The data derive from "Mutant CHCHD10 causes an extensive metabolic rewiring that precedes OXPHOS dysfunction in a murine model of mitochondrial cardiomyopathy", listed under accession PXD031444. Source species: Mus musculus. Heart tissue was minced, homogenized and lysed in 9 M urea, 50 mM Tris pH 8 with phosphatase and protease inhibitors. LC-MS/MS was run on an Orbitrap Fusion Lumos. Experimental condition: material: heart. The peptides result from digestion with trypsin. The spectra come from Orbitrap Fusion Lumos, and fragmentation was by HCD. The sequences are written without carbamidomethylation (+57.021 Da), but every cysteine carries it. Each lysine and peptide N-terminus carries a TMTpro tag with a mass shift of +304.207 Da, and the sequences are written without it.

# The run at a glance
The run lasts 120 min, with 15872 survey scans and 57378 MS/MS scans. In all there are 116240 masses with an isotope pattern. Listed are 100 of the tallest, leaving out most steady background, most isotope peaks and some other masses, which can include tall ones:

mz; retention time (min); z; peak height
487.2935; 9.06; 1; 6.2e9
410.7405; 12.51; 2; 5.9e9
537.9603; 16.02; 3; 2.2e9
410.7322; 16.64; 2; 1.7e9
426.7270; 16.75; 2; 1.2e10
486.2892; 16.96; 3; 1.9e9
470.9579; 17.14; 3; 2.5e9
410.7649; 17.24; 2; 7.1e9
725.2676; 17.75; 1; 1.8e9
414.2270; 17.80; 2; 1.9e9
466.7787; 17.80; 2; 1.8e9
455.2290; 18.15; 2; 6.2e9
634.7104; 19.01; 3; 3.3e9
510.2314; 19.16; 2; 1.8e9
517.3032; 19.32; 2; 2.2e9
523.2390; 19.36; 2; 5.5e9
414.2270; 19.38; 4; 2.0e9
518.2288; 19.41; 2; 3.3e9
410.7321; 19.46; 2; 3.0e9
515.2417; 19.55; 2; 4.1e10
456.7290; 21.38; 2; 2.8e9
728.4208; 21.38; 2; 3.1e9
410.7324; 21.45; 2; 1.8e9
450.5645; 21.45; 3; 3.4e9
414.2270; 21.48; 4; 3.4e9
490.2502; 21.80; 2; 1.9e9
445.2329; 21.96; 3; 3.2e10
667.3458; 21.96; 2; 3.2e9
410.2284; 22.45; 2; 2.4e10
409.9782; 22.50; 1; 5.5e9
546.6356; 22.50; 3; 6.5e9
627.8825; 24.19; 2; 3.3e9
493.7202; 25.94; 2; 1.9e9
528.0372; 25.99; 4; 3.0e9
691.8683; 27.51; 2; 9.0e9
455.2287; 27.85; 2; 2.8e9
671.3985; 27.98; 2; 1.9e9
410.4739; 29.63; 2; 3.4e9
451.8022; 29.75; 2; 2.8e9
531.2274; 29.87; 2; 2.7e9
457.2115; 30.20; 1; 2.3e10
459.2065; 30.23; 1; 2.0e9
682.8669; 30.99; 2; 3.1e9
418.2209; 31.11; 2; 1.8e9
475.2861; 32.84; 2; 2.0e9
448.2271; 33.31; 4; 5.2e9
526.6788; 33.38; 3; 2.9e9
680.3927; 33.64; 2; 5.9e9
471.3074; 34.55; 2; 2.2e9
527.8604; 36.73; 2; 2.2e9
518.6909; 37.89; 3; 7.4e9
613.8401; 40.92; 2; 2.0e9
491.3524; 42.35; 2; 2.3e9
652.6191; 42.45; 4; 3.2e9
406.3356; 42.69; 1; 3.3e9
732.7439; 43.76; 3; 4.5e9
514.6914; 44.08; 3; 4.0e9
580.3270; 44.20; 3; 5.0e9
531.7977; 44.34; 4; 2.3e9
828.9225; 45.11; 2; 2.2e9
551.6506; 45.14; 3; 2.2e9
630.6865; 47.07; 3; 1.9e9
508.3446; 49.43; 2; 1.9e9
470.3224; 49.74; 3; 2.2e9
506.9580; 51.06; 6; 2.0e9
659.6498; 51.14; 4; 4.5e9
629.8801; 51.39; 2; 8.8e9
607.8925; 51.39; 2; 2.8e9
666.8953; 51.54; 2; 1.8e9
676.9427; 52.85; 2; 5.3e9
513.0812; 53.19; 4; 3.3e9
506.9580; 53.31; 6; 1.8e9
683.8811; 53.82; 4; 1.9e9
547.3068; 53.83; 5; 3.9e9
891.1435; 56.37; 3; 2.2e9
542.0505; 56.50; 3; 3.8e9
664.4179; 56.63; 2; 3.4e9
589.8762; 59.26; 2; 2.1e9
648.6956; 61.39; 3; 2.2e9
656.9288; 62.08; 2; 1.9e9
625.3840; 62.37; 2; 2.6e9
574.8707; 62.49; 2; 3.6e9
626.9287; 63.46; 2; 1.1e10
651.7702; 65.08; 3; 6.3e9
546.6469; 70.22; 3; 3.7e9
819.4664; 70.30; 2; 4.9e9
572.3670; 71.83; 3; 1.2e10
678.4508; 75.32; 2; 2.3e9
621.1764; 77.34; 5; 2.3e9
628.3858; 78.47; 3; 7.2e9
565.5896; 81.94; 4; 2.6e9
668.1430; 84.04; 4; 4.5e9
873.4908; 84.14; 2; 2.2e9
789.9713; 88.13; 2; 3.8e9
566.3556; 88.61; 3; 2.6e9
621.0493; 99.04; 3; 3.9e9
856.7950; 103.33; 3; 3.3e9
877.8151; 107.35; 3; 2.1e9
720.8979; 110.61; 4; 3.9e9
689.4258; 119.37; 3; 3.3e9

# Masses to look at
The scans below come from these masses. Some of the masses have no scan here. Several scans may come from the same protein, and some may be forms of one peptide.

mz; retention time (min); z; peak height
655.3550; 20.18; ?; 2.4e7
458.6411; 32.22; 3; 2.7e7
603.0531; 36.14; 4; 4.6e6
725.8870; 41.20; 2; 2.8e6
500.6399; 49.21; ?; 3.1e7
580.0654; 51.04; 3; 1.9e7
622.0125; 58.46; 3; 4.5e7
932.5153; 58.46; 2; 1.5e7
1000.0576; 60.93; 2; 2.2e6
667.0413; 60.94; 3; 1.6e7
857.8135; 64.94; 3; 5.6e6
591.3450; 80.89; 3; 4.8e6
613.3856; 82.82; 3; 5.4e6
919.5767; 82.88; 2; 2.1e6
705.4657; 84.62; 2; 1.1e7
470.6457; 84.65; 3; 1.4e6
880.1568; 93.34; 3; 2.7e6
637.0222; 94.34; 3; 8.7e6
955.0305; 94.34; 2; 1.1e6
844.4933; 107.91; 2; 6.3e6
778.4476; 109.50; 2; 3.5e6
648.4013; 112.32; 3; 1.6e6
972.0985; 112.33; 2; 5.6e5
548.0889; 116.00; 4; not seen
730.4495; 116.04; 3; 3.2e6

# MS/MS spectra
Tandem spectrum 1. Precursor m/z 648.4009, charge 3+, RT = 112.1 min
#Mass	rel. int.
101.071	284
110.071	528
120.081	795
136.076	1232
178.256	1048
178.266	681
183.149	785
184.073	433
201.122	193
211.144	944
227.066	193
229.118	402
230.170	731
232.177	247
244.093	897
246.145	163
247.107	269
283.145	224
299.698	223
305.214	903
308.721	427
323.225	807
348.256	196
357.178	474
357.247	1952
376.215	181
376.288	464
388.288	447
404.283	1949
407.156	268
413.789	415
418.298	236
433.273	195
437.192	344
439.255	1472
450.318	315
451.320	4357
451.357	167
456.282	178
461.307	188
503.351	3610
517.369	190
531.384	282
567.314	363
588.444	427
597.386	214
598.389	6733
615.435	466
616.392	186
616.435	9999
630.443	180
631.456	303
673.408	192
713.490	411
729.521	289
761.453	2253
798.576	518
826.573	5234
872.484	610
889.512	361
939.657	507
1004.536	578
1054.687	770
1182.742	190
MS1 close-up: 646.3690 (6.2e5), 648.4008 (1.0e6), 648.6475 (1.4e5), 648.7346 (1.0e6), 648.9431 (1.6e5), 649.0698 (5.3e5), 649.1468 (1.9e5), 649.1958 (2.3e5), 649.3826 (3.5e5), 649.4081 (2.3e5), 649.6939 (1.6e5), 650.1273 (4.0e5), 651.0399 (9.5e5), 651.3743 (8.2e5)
Interpretation: VVLPLIDQYFK
Certainty: 99%
Assigned peaks: imm Q 101.071 | imm F 120.081 | imm Y 136.076 | internal LP-CO 183.149 | internal ID-CO 201.122 | internal LP 211.144 | internal ID 229.118 | internal DQ 244.093 | y2++ 299.698 | intact tag 305.214 | internal IDQ 357.178 | a1 376.288 | b1 404.283 | internal DQY 407.156 | internal PLID 439.255 | y1 451.320 | b2 503.351 | internal PLIDQ 567.314 | a3 588.444 | y2 598.389 | b3 616.435 | b4 713.490 | y3 761.453 | a5 798.576 | b5 826.573 | y4-NH3 872.484 | y4 889.512 | b6 939.657 | y5 1004.536 | b7 1054.687 | b8 1182.742

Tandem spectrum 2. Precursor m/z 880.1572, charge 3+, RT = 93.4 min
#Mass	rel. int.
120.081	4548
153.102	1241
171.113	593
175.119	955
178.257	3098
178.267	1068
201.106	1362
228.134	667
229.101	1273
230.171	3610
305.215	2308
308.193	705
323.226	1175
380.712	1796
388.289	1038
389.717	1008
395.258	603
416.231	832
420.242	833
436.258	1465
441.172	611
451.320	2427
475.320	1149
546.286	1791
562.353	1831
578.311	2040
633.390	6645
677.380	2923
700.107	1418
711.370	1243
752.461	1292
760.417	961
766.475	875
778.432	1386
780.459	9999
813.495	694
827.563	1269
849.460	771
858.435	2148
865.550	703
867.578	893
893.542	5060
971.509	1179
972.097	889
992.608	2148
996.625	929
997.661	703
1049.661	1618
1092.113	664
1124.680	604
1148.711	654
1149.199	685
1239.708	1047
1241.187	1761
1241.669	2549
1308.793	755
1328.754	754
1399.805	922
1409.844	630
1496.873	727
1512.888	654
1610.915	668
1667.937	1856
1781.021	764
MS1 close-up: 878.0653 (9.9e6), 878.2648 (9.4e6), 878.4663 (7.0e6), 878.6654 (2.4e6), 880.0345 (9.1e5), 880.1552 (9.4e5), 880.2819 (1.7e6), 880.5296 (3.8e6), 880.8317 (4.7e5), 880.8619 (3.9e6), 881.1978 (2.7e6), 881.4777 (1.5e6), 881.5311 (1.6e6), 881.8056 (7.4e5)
Interpretation: MSSTFIGNSTAIQELFKR
Certainty: 90%
Could also be: M[Oxidation]SATFIGNSTAIQELFKR (confidence 5%)
Different peptides fit this precursor.
Assigned peaks (top candidate): imm F 120.081 | y1 175.119 | intact tag 305.215 | b1 436.258 | b4 711.370 | b5 858.435 | y4 867.578 | b6 971.509 | y5 996.625 | y6 1124.680 | y8 1308.793 | y9 1409.844 | y10 1496.873 | y11 1610.915 | y12 1667.937 | y13 1781.021

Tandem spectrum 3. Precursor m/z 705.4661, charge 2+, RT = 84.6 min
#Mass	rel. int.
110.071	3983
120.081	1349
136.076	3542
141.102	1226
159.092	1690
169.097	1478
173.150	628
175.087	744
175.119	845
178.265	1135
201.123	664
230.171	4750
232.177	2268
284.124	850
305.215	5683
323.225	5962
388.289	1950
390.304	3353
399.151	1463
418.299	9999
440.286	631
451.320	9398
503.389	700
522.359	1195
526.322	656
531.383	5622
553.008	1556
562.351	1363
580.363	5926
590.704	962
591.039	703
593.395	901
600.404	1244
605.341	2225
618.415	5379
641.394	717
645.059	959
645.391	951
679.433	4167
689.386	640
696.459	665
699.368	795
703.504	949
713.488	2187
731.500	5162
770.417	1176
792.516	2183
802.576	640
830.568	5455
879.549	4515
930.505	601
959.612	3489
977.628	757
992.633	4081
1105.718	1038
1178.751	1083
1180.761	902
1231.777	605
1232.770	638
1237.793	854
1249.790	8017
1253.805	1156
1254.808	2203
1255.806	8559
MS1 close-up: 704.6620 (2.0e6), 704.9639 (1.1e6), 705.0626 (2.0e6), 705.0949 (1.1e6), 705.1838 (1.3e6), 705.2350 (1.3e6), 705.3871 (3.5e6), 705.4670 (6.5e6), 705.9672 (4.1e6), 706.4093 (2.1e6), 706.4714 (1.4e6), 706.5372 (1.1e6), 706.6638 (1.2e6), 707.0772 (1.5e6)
Interpretation: LLSLVEK
Certainty: 98%
Assigned peaks: internal LS 201.123 | intact tag 305.215 | a1 390.304 | b1 418.299 | y1 451.320 | a2 503.389 | b2 531.383 | y2-H2O 562.351 | y2 580.363 | b3-H2O 600.404 | b3 618.415 | y3 679.433 | parent-H2O++ 696.459 | a4 703.504 | b4-H2O 713.488 | b4 731.500 | y4 792.516 | a5 802.576 | b5 830.568 | y5 879.549 | b6 959.612 | y6 992.633

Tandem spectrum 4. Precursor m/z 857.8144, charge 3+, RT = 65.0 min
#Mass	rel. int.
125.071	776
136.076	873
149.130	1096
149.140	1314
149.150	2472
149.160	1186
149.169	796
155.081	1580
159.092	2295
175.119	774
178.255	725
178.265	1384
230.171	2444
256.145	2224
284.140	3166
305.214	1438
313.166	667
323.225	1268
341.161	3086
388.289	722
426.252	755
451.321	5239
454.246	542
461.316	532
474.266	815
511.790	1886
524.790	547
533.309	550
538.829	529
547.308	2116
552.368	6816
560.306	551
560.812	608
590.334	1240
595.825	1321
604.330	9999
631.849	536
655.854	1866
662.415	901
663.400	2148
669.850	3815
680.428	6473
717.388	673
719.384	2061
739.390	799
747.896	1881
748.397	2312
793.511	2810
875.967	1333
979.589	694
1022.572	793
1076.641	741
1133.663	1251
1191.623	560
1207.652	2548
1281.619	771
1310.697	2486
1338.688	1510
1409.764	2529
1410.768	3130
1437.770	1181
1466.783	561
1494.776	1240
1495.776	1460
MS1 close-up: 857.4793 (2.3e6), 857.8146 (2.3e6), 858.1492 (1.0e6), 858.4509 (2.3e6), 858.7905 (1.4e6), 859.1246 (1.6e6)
Interpretation: RQFASQANMVGPWIQTK at M+1
Certainty: 99%
Assigned peaks: internal GP 155.081 | imm W 159.092 | internal PW-CO 256.145 | internal PW 284.140 | intact tag 305.214 | internal GPW 341.161 | y1 451.321 | internal GPWI 454.246 | b1 461.316 | b6++ 511.790 | y6++ 538.829 | b7++ 547.308 | y2 552.368 | b8++ 604.330 | y3-H2O 662.415 | y3-NH3 663.400 | b9++ 669.850 | y3 680.428 | b10++ 719.384 | b11++ 747.896 | b11++ isotope 748.397 | y4 793.511 | y5 979.589 | b6 1022.572 | y6 1076.641 | y7 1133.663 | b8 1207.652 | a9 1310.697 | b9 1338.688 | a10 1409.764 | a10 isotope 1410.768 | b10 1437.770 | a11 1466.783 | b11 1494.776 | b11 isotope 1495.776

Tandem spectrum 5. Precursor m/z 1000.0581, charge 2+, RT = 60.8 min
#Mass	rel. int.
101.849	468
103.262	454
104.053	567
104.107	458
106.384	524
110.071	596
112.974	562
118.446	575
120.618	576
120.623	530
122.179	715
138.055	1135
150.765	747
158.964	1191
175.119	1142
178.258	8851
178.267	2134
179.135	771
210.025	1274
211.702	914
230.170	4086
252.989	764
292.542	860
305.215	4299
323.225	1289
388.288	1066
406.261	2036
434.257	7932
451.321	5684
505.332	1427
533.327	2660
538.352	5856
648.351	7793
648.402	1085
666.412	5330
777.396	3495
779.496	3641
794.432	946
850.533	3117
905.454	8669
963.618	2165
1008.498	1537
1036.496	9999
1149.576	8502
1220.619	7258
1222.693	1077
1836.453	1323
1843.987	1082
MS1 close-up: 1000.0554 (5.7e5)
Interpretation: EVDEQMLAIQSK
Certainty: 99%
Assigned peaks: imm M 104.053 | intact tag 305.215 | a1 406.261 | b1 434.257 | y1 451.321 | a2 505.332 | b2 533.327 | y2 538.352 | b3 648.351 | y3-H2O 648.402 | y3 666.412 | b4 777.396 | y4 779.496 | y5 850.533 | b5 905.454 | y6 963.618 | a6 1008.498 | b6 1036.496 | b7 1149.576 | b8 1220.619

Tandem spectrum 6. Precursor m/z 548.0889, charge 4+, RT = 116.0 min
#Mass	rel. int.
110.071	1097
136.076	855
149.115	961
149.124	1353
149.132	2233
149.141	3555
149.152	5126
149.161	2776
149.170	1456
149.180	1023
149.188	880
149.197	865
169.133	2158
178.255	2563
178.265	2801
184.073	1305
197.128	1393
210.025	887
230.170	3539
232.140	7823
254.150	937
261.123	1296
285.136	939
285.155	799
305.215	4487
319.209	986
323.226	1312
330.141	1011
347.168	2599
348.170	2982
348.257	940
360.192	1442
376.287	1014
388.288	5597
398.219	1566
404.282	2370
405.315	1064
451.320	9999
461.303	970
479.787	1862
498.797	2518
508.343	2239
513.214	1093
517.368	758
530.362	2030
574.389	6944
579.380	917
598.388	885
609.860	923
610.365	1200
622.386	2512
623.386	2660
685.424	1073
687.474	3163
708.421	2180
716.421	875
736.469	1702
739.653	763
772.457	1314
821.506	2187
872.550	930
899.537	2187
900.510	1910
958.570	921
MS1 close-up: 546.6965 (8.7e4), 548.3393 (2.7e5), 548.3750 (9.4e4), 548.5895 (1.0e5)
Interpretation: VLGIANVLFHLEQK
Certainty: 99%
Assigned peaks: imm H 110.071 | internal ANV 285.155 | intact tag 305.215 | a1 376.287 | internal LFH 398.219 | b1 404.282 | y1 451.320 | y5++ 479.787 | b2 517.368 | b3 574.389 | y2 579.380 | y7++ 609.860 | y7++ isotope 610.365 | b4 687.474 | y3 708.421 | y9++ 716.421 | y4 821.506 | b6 872.550 | y5 958.570

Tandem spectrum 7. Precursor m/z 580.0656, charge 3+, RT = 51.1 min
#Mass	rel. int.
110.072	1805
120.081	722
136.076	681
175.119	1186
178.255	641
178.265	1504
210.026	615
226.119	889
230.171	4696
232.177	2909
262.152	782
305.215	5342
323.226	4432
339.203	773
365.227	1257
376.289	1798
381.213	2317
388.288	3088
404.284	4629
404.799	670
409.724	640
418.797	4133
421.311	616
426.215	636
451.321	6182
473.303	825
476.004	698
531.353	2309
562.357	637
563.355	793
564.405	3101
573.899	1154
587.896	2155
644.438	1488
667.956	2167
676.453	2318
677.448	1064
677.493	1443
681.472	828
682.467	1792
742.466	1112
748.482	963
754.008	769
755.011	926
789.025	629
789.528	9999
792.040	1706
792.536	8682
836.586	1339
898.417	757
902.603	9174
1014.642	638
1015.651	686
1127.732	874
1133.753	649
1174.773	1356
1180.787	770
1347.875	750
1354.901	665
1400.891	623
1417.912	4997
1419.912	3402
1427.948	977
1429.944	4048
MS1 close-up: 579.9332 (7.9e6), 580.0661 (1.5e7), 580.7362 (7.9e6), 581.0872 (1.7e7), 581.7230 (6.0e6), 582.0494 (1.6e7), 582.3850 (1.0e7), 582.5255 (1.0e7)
Interpretation: VKPQLLK
Certainty: 98%
Assigned peaks: intact tag 305.215 | internal PQL 339.203 | a1 376.289 | b1 404.284 | b2++ 418.797 | y1 451.321 | b4++ 531.353 | y2 564.405 | b5++ 587.896 | b6++ 644.438 | y6++ 667.956 | y3 677.493 | b2 836.586 | y5 902.603 | b5 1174.773

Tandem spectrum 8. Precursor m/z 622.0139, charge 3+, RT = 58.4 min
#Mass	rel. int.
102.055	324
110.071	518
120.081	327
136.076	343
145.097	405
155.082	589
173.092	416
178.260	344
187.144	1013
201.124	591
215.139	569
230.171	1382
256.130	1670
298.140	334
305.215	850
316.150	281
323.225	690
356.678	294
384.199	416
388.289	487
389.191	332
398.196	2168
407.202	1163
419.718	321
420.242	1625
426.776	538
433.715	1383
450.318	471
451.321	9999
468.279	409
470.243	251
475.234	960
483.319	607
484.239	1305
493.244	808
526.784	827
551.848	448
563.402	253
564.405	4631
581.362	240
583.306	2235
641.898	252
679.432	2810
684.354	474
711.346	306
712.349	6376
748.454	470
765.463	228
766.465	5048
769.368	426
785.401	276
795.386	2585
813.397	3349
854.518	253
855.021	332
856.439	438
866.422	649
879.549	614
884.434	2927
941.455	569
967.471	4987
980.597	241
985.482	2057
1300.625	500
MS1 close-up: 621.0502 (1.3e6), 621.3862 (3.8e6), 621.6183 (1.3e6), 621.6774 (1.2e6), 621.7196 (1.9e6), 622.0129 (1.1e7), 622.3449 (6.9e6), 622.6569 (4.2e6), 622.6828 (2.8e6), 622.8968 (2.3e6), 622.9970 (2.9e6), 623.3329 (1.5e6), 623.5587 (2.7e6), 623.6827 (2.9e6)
Interpretation: DYETATLSDIK
Certainty: 99%
Assigned peaks: imm E 102.055 | imm Y 136.076 | internal TA-CO 145.097 | internal TA-H2O 155.082 | internal TA 173.092 | internal TL-CO 187.144 | internal LS 201.124 | internal TL 215.139 | internal LSD-H2O 298.140 | intact tag 305.215 | internal LSD 316.150 | b1 420.242 | y1 451.321 | y2 564.405 | b2 583.306 | y3 679.432 | a3 684.354 | b3 712.349 | y4-H2O 748.454 | y4 766.465 | a4 785.401 | b4-H2O 795.386 | b4 813.397 | a5 856.439 | b5-H2O 866.422 | y5 879.549 | b5 884.434 | b6-H2O 967.471 | y6 980.597 | b6 985.482 | b9 1300.625

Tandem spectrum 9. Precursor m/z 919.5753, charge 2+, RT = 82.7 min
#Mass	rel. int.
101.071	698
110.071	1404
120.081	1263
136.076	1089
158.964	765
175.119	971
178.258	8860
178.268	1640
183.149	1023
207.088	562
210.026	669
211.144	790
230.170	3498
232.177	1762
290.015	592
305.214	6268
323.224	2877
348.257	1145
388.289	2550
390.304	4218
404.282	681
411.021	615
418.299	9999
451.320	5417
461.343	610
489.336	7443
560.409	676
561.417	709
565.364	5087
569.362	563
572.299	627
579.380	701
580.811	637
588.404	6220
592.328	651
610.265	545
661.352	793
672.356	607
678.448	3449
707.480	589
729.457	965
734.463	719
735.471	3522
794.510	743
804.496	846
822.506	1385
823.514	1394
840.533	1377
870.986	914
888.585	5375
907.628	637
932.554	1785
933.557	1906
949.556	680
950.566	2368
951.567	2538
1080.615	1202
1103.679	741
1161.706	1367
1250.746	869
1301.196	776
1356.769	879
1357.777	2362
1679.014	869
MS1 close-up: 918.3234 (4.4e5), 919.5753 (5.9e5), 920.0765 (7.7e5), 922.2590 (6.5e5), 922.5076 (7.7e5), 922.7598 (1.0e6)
Interpretation: LAVFSQPIINK
Certainty: 99%
Assigned peaks: imm Q 101.071 | imm F 120.081 | internal PI-CO 183.149 | internal PI 211.144 | intact tag 305.214 | a1 390.304 | b1 418.299 | y1 451.320 | a2 461.343 | b2 489.336 | a3 560.409 | y2 565.364 | b3 588.404 | y3 678.448 | a4 707.480 | b4 735.471 | a5 794.510 | b5-H2O 804.496 | b5 822.506 | b5 isotope 823.514 | y5 888.585 | b6-H2O 932.554 | b6-H2O isotope 933.557 | b6 950.566 | b6 isotope 951.567 | y7 1103.679 | y8 1250.746

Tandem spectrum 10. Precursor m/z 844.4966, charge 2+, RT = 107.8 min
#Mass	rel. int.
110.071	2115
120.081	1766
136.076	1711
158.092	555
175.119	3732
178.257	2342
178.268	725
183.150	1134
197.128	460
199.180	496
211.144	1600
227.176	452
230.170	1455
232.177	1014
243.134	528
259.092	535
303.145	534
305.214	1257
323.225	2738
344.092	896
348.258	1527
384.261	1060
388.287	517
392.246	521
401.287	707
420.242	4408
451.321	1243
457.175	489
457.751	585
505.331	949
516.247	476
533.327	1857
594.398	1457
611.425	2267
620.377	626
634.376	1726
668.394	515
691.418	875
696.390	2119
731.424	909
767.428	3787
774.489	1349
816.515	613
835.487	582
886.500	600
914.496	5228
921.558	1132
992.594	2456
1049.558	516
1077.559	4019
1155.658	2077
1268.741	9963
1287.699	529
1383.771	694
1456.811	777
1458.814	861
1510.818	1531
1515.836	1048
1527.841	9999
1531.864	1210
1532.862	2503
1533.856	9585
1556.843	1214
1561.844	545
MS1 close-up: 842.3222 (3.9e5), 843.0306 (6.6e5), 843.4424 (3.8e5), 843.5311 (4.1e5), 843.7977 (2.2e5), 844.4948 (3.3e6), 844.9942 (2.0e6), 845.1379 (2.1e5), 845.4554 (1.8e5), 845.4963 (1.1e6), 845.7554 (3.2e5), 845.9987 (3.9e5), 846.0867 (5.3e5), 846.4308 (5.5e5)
Interpretation: DLYAFYPLLIR
Certainty: 99%
Assigned peaks: imm F 120.081 | imm Y 136.076 | y1-NH3 158.092 | y1 175.119 | internal PL-CO 183.150 | internal LL-CO 199.180 | internal PL 211.144 | internal LL 227.176 | intact tag 305.214 | y3-NH3 384.261 | a1 392.246 | y3 401.287 | b1 420.242 | a2 505.331 | b2 533.327 | y5-NH3 594.398 | y5 611.425 | a3 668.394 | b3 696.390 | b4 767.428 | y6 774.489 | parent-H2O++ 835.487 | a5 886.500 | b5 914.496 | y7 921.558 | y8 992.594 | a6 1049.558 | b6 1077.559 | y9 1155.658 | y10 1268.741 | b8 1287.699

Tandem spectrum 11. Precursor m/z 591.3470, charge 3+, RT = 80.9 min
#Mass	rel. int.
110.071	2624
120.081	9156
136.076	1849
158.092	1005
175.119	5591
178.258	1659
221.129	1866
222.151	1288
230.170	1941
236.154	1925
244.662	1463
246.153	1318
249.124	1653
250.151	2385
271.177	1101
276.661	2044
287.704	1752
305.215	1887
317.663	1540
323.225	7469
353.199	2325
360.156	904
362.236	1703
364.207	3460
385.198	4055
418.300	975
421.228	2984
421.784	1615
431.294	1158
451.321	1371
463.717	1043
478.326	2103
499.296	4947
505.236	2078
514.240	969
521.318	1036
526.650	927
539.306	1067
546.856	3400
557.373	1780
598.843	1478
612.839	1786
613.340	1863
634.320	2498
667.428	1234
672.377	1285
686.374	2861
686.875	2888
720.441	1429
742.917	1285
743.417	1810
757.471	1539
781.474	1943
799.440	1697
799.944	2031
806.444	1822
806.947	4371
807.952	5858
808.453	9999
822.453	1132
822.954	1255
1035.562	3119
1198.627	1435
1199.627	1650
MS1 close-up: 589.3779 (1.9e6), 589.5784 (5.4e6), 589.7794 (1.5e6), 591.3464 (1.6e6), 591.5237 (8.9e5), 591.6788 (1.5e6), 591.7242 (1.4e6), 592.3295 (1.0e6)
Interpretation: IRYPENFFLLR
Certainty: 99%
Assigned peaks: imm F 120.081 | imm Y 136.076 | y1-NH3 158.092 | y1 175.119 | y2-NH3 271.177 | b2++ 287.704 | intact tag 305.215 | b1 418.300 | b6++ 539.306 | b2-NH3 557.373 | b7++ 612.839 | b7++ isotope 613.340 | b8++ 686.374 | b8++ isotope 686.875 | b3-NH3 720.441 | b9++ 742.917 | b9++ isotope 743.417 | y8 1035.562 | y9 1198.627 | y9 isotope 1199.627

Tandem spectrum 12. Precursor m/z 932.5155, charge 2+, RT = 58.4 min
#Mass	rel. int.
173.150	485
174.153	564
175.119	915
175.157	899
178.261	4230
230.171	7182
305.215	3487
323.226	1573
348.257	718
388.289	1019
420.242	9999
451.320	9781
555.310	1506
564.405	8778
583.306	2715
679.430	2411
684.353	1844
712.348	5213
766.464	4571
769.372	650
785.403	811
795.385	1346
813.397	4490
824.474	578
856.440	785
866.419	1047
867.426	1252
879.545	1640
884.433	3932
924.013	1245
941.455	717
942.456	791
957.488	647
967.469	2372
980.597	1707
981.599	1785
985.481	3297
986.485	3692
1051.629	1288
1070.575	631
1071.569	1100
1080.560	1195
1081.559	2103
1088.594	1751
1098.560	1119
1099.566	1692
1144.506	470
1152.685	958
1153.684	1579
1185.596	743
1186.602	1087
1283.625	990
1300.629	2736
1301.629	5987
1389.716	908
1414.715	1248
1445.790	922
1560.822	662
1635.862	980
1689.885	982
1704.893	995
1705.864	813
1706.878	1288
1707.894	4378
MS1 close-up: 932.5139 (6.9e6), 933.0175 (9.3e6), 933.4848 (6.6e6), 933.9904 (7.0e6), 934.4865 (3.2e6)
Same neutral mass as scan 8, at another charge and at about the same time. Recurring here: scan 8's b6, b9, y1, y2, y3, y4, y5 and y6.
Interpretation: DYETATLSDIK
Certainty: 99%
Assigned peaks: intact tag 305.215 | b1 420.242 | y1 451.320 | a2 555.310 | y2 564.405 | b2 583.306 | y3 679.430 | a3 684.353 | b3 712.348 | y4 766.464 | a4 785.403 | b4-H2O 795.385 | b4 813.397 | a5 856.440 | b5-H2O 866.419 | y5 879.545 | b5 884.433 | a6 957.488 | b6-H2O 967.469 | y6 980.597 | y6 isotope 981.599 | b6 985.481 | b6 isotope 986.485 | y7 1051.629 | a7 1070.575 | b7-H2O 1080.560 | b7 1098.560 | y8 1152.685 | b8 1185.596 | b8 isotope 1186.602 | b9 1300.629

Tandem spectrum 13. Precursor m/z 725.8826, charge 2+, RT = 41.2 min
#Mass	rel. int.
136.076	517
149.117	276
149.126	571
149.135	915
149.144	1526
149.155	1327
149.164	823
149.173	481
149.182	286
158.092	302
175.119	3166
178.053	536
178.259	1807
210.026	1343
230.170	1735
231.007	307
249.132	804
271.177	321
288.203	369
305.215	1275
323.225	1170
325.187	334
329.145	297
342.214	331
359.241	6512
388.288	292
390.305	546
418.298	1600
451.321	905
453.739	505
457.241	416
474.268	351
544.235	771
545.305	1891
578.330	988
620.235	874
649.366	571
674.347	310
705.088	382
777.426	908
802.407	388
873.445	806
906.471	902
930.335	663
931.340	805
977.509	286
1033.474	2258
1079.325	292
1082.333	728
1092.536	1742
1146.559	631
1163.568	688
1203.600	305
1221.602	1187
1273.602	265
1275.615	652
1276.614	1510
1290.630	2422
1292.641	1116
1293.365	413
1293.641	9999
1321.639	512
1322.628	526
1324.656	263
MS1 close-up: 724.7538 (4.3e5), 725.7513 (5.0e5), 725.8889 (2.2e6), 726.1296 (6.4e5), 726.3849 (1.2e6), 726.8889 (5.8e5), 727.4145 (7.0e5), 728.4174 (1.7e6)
Interpretation: LCAQEADALR
Certainty: 90%
Assigned peaks: y1-NH3 158.092 | y1 175.119 | y2-NH3 271.177 | y2 288.203 | intact tag 305.215 | internal AQE 329.145 | y3-NH3 342.214 | y3 359.241 | a1 390.305 | b1 418.298 | y4-NH3 457.241 | y4 474.268 | y5 545.305 | b2 578.330 | b3 649.366 | y6 674.347 | b4 777.426 | y7 802.407 | y8 873.445 | b5 906.471 | b6 977.509 | y9 1033.474 | b7 1092.536 | b8 1163.568

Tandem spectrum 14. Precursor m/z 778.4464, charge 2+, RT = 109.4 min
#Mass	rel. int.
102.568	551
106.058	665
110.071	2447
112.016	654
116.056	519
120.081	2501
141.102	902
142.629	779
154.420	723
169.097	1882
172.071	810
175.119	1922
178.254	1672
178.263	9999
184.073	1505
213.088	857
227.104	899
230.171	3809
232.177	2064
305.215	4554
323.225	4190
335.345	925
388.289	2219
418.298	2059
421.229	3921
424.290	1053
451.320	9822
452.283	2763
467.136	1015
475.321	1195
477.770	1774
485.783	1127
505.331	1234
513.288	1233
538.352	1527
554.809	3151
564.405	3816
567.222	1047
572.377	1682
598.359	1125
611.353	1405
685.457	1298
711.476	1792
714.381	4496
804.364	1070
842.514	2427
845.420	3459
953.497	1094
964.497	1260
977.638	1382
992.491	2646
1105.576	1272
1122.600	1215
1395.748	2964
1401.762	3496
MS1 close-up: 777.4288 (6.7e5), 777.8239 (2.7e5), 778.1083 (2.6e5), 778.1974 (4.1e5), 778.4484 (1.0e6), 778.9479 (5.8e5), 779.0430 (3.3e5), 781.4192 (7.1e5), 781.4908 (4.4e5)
Interpretation: FFDMFLK
Certainty: 99%
Assigned peaks: imm F 120.081 | intact tag 305.215 | a1 424.290 | y1 451.320 | b1 452.283 | y2 564.405 | y3 711.476 | b3 714.381 | y4 842.514 | b4 845.420 | a5 964.497 | b5 992.491 | b6 1105.576

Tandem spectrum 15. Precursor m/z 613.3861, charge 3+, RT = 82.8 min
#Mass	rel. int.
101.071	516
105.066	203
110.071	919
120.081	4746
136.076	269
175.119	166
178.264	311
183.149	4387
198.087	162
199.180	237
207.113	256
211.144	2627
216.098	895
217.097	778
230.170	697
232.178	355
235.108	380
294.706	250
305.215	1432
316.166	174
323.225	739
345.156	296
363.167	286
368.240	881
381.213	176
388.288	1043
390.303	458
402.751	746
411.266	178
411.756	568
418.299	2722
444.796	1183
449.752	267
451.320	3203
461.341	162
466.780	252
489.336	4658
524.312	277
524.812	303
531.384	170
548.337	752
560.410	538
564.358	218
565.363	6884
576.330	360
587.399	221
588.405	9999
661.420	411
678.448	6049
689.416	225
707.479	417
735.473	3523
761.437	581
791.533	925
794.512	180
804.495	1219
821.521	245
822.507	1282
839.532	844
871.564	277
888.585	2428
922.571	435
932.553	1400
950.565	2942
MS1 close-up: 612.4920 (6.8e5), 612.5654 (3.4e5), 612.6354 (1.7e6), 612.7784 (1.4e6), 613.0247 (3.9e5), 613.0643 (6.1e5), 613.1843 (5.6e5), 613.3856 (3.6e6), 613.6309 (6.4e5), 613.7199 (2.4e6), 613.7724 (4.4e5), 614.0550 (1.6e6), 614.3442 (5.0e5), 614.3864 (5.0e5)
Same neutral mass as scan 9, in a different charge state and at about the same time. Recurring here: that scan's b3, b4, b5, b6, y1, y2, y3 and y5.
Interpretation: LAVFSQPIINK
Certainty: 99%
Assigned peaks: imm Q 101.071 | imm F 120.081 | internal PI-CO 183.149 | internal SQ-H2O 198.087 | internal FS-CO 207.113 | internal PI 211.144 | internal SQ 216.098 | internal FS-H2O 217.097 | internal FS 235.108 | intact tag 305.215 | internal FSQ-H2O 345.156 | internal FSQ 363.167 | a1 390.303 | b1 418.299 | y5++ 444.796 | y1 451.320 | a2 461.341 | b2 489.336 | y2-NH3 548.337 | a3 560.410 | y2 565.363 | b3 588.405 | y3-NH3 661.420 | y3 678.448 | a4 707.479 | b4 735.473 | y4 791.533 | a5 794.512 | b5-H2O 804.495 | b5 822.507 | y5-NH3 871.564 | y5 888.585 | a6 922.571 | b6-H2O 932.553 | b6 950.565

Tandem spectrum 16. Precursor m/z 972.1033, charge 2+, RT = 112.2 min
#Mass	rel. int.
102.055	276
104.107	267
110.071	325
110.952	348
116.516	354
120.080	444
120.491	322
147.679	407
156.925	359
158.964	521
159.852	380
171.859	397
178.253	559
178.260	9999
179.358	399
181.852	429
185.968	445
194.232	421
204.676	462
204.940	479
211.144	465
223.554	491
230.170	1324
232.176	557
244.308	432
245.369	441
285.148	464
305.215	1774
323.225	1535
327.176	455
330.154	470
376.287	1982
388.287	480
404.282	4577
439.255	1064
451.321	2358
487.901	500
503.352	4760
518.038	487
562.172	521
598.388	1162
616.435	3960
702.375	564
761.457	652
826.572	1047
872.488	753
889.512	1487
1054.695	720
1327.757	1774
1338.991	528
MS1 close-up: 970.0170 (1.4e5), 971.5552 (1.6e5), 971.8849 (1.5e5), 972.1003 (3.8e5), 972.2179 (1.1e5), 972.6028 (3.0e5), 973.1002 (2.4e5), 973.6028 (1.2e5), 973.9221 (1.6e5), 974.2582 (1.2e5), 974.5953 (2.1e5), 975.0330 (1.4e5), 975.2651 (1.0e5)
Same neutral mass as scan 1, at another charge and at about the same time. Shared peaks include that scan's b1, b2, b3, b5, y1, y2, y3 and y4.
Interpretation: VVLPLIDQYFK
Certainty: 99%
Assigned peaks: imm F 120.080 | internal LP 211.144 | intact tag 305.215 | a1 376.287 | b1 404.282 | internal PLID 439.255 | y1 451.321 | b2 503.352 | y2 598.388 | b3 616.435 | y3 761.457 | b5 826.572 | y4-NH3 872.488 | y4 889.512 | y8 1327.757

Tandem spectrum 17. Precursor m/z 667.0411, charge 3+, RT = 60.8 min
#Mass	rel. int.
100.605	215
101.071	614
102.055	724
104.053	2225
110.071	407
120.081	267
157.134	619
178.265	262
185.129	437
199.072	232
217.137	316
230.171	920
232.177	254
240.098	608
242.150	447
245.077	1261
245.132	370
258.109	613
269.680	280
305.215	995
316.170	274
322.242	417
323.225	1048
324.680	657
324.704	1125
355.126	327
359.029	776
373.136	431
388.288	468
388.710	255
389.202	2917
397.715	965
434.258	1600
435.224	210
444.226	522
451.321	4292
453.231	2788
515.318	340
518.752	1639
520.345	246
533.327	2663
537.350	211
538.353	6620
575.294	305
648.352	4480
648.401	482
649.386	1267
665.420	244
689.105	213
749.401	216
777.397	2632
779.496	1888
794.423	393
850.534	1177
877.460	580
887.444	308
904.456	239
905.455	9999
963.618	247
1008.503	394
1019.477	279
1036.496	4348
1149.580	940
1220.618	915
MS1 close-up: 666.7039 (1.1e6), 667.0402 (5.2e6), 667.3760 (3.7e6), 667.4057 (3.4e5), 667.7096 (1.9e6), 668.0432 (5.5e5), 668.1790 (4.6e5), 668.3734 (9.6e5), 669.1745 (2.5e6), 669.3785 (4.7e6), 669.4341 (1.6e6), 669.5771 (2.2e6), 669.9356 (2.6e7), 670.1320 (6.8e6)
Same neutral mass as scan 5, at another charge and at about the same time. Recurring here: that scan's b6, b7, b8, y1, y2, y4, y5 and y6.
Interpretation: EVDEQMLAIQSK
Certainty: 99%
Assigned peaks: imm Q 101.071 | imm E 102.055 | imm M 104.053 | internal LA-CO 157.134 | internal LA 185.129 | internal ML-CO 217.137 | internal EQ-H2O 240.098 | internal IQ 242.150 | internal DE 245.077 | internal ML 245.132 | internal EQ 258.109 | y2++ 269.680 | intact tag 305.215 | internal MLA 316.170 | y3-H2O++ 324.704 | internal DEQ-H2O 355.126 | internal DEQ 373.136 | b1 434.258 | internal QMLA 444.226 | y1 451.321 | b2-H2O 515.318 | y2-H2O 520.345 | b2 533.327 | y2 538.353 | b3 648.352 | y3-H2O 648.401 | y3-NH3 649.386 | a4 749.401 | b4 777.397 | y4 779.496 | y5 850.534 | a5 877.460 | b5-H2O 887.444 | b5 905.455 | y6 963.618 | a6 1008.503 | b6-NH3 1019.477 | b6 1036.496 | b7 1149.580 | b8 1220.618

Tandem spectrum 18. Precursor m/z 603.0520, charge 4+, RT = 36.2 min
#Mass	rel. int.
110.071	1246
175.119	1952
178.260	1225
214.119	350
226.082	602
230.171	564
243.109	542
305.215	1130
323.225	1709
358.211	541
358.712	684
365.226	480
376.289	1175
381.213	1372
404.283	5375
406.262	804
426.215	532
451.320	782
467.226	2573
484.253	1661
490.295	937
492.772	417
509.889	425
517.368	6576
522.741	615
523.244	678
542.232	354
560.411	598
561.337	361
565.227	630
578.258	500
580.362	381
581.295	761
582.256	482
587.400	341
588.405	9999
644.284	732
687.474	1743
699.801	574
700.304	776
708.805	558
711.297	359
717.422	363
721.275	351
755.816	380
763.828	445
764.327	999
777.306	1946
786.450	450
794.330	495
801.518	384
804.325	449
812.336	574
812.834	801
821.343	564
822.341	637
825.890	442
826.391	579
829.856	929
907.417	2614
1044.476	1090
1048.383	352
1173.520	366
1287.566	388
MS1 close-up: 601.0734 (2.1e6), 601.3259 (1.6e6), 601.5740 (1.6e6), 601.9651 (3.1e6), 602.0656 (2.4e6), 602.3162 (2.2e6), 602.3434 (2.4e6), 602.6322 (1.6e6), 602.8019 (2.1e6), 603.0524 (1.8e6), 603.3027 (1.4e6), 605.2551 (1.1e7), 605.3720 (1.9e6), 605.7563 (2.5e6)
Interpretation: VLAVNQENEHLM[Oxidation]EDYER
Certainty: 90%
Assigned peaks: imm H 110.071 | y1 175.119 | internal VN 214.119 | internal NQ 243.109 | intact tag 305.215 | a1 376.289 | b1 404.283 | y3 467.226 | b2 517.368 | a3 560.411 | y4-NH3 565.227 | y4 582.256 | b3 588.405 | b4 687.474 | y5 711.297 | y6-CH4SO 794.330 | b5 801.518 | y7-CH4SO 907.417 | y8-CH4SO 1044.476 | y9-CH4SO 1173.520 | y10-CH4SO 1287.566

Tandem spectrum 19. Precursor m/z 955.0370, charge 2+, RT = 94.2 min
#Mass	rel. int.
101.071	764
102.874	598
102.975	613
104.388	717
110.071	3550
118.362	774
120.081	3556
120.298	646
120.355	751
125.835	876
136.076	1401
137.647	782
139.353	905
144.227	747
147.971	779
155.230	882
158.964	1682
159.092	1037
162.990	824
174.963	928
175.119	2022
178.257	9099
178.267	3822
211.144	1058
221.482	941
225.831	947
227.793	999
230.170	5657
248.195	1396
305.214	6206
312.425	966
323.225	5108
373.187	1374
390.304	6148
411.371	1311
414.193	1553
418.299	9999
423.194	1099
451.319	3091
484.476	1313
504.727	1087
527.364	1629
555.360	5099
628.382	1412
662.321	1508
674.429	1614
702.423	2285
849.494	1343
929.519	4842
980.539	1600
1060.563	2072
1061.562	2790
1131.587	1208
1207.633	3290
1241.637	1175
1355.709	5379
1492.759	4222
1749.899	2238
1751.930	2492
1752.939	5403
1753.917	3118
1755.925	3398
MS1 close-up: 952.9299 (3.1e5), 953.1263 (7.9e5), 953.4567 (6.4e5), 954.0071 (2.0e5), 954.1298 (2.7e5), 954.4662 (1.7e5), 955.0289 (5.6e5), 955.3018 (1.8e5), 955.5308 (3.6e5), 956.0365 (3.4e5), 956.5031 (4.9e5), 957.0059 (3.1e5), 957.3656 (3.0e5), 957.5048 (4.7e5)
Interpretation: LHFFMPGFAPLTAR
Certainty: 90%
Assigned peaks: imm H 110.071 | imm F 120.081 | y1 175.119 | intact tag 305.214 | internal PGFA 373.187 | a1 390.304 | b1 418.299 | a2 527.364 | b2 555.360 | y6 628.382 | a3 674.429 | b3 702.423 | b4 849.494 | y9 929.519 | b5 980.539 | y10 1060.563 | y11 1207.633

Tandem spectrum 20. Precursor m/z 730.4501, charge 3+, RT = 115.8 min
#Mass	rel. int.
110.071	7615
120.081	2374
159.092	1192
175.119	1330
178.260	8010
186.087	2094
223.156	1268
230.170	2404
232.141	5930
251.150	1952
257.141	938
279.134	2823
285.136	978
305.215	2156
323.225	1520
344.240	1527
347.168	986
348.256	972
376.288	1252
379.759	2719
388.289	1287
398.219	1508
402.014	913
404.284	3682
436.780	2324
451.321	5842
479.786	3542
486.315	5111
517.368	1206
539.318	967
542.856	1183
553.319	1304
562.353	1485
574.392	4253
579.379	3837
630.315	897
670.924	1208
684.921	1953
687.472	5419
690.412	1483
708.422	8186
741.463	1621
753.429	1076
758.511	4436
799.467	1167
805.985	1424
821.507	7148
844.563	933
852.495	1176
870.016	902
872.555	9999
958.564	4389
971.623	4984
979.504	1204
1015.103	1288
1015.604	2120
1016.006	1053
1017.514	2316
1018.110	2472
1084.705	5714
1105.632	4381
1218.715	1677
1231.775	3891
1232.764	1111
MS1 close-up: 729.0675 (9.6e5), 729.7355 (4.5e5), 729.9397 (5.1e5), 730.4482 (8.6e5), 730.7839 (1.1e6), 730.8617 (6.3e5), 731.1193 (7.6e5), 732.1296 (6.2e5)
The same neutral mass as scan 6, at another charge and at about the same time. The peaks in common include that scan's b4, b6, y1, y2, y3, y4, y5 and y5++.
Interpretation: VLGIANVLFHLEQK
Certainty: 99%
Assigned peaks: imm H 110.071 | imm F 120.081 | internal AN 186.087 | internal HL-CO 223.156 | internal HL 251.150 | internal FH-CO 257.141 | internal FH 285.136 | intact tag 305.215 | a1 376.288 | internal LFH 398.219 | b1 404.284 | y1 451.321 | y5++ 479.786 | b2 517.368 | y11+++ 539.318 | y6++ 553.319 | y2-NH3 562.353 | b3 574.392 | y2 579.379 | b10++ 684.921 | b4 687.472 | y3-H2O 690.412 | y3 708.422 | b11++ 741.463 | b5 758.511 | y11-H2O++ 799.467 | b12++ 805.985 | y4 821.507 | a6 844.563 | b13++ 870.016 | b6 872.555 | y5 958.564 | b7 971.623 | b8 1084.705 | y6 1105.632 | y7 1218.715 | b9 1231.775

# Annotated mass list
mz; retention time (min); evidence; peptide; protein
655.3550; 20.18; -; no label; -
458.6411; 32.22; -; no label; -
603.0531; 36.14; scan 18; VLAVNQENEHLM[Oxidation]EDYER; Actn4
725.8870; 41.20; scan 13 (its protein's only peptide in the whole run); LCAQEADALR; Synm (rests on one peptide)
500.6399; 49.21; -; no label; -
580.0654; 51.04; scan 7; VKPQLLK; Ryr2
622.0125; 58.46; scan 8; DYETATLSDIK; Actn4
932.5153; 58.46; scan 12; DYETATLSDIK; Actn4
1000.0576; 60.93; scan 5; EVDEQMLAIQSK; Tubb3
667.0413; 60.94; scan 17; EVDEQMLAIQSK; Tubb3
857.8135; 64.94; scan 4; RQFASQANMVGPWIQTK at M+1; Actn4
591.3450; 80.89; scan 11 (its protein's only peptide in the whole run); IRYPENFFLLR; Ppp1ca (rests on one peptide)
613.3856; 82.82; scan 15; LAVFSQPIINK; Ryr2
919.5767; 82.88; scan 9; LAVFSQPIINK; Ryr2
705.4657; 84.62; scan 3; LLSLVEK; Ryr2 (or a close relative)
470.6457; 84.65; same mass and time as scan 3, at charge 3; LLSLVEK; Ryr2 (or a close relative)
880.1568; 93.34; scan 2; MSSTFIGNSTAIQELFKR; Tubb3
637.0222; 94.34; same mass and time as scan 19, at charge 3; LHFFMPGFAPLTAR; Tubb3 (or a close relative)
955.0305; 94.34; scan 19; LHFFMPGFAPLTAR; Tubb3 (or a close relative)
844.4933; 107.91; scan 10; DLYAFYPLLIR; Ryr2
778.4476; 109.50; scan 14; FFDMFLK; Ryr2 (or a close relative)
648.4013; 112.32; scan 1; VVLPLIDQYFK; Ryr2
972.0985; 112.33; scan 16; VVLPLIDQYFK; Ryr2
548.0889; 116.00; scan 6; VLGIANVLFHLEQK; Ryr2
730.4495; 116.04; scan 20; VLGIANVLFHLEQK; Ryr2

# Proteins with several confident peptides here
- Scans 1, 3, 6, 7, 9, 10, 14, 15, 16 and 20: 7 peptides of Ryanodine receptor 2 (Ryr2, E9Q401). These scans cover residues 2028-2034, 2965-2975, 3298-3315, 3364-3374, 3550-3563 and 4015-4021 of its 4966 residues. 2 of the peptides could also come from a close relative.
- Scans 2, 5, 17 and 19: 3 peptides of Tubulin beta-3 chain (Tubb3, Q9ERD7). These scans cover residues 263-276, 325-336 and 363-380 of its 450 residues. 1 of the peptides could also come from a close relative.
- Scans 4, 8, 12 and 18: 3 peptides of Alpha-actinin-4 (Actn4, P57780). These scans cover residues 285-301, 441-451 and 653-669 of its 912 residues.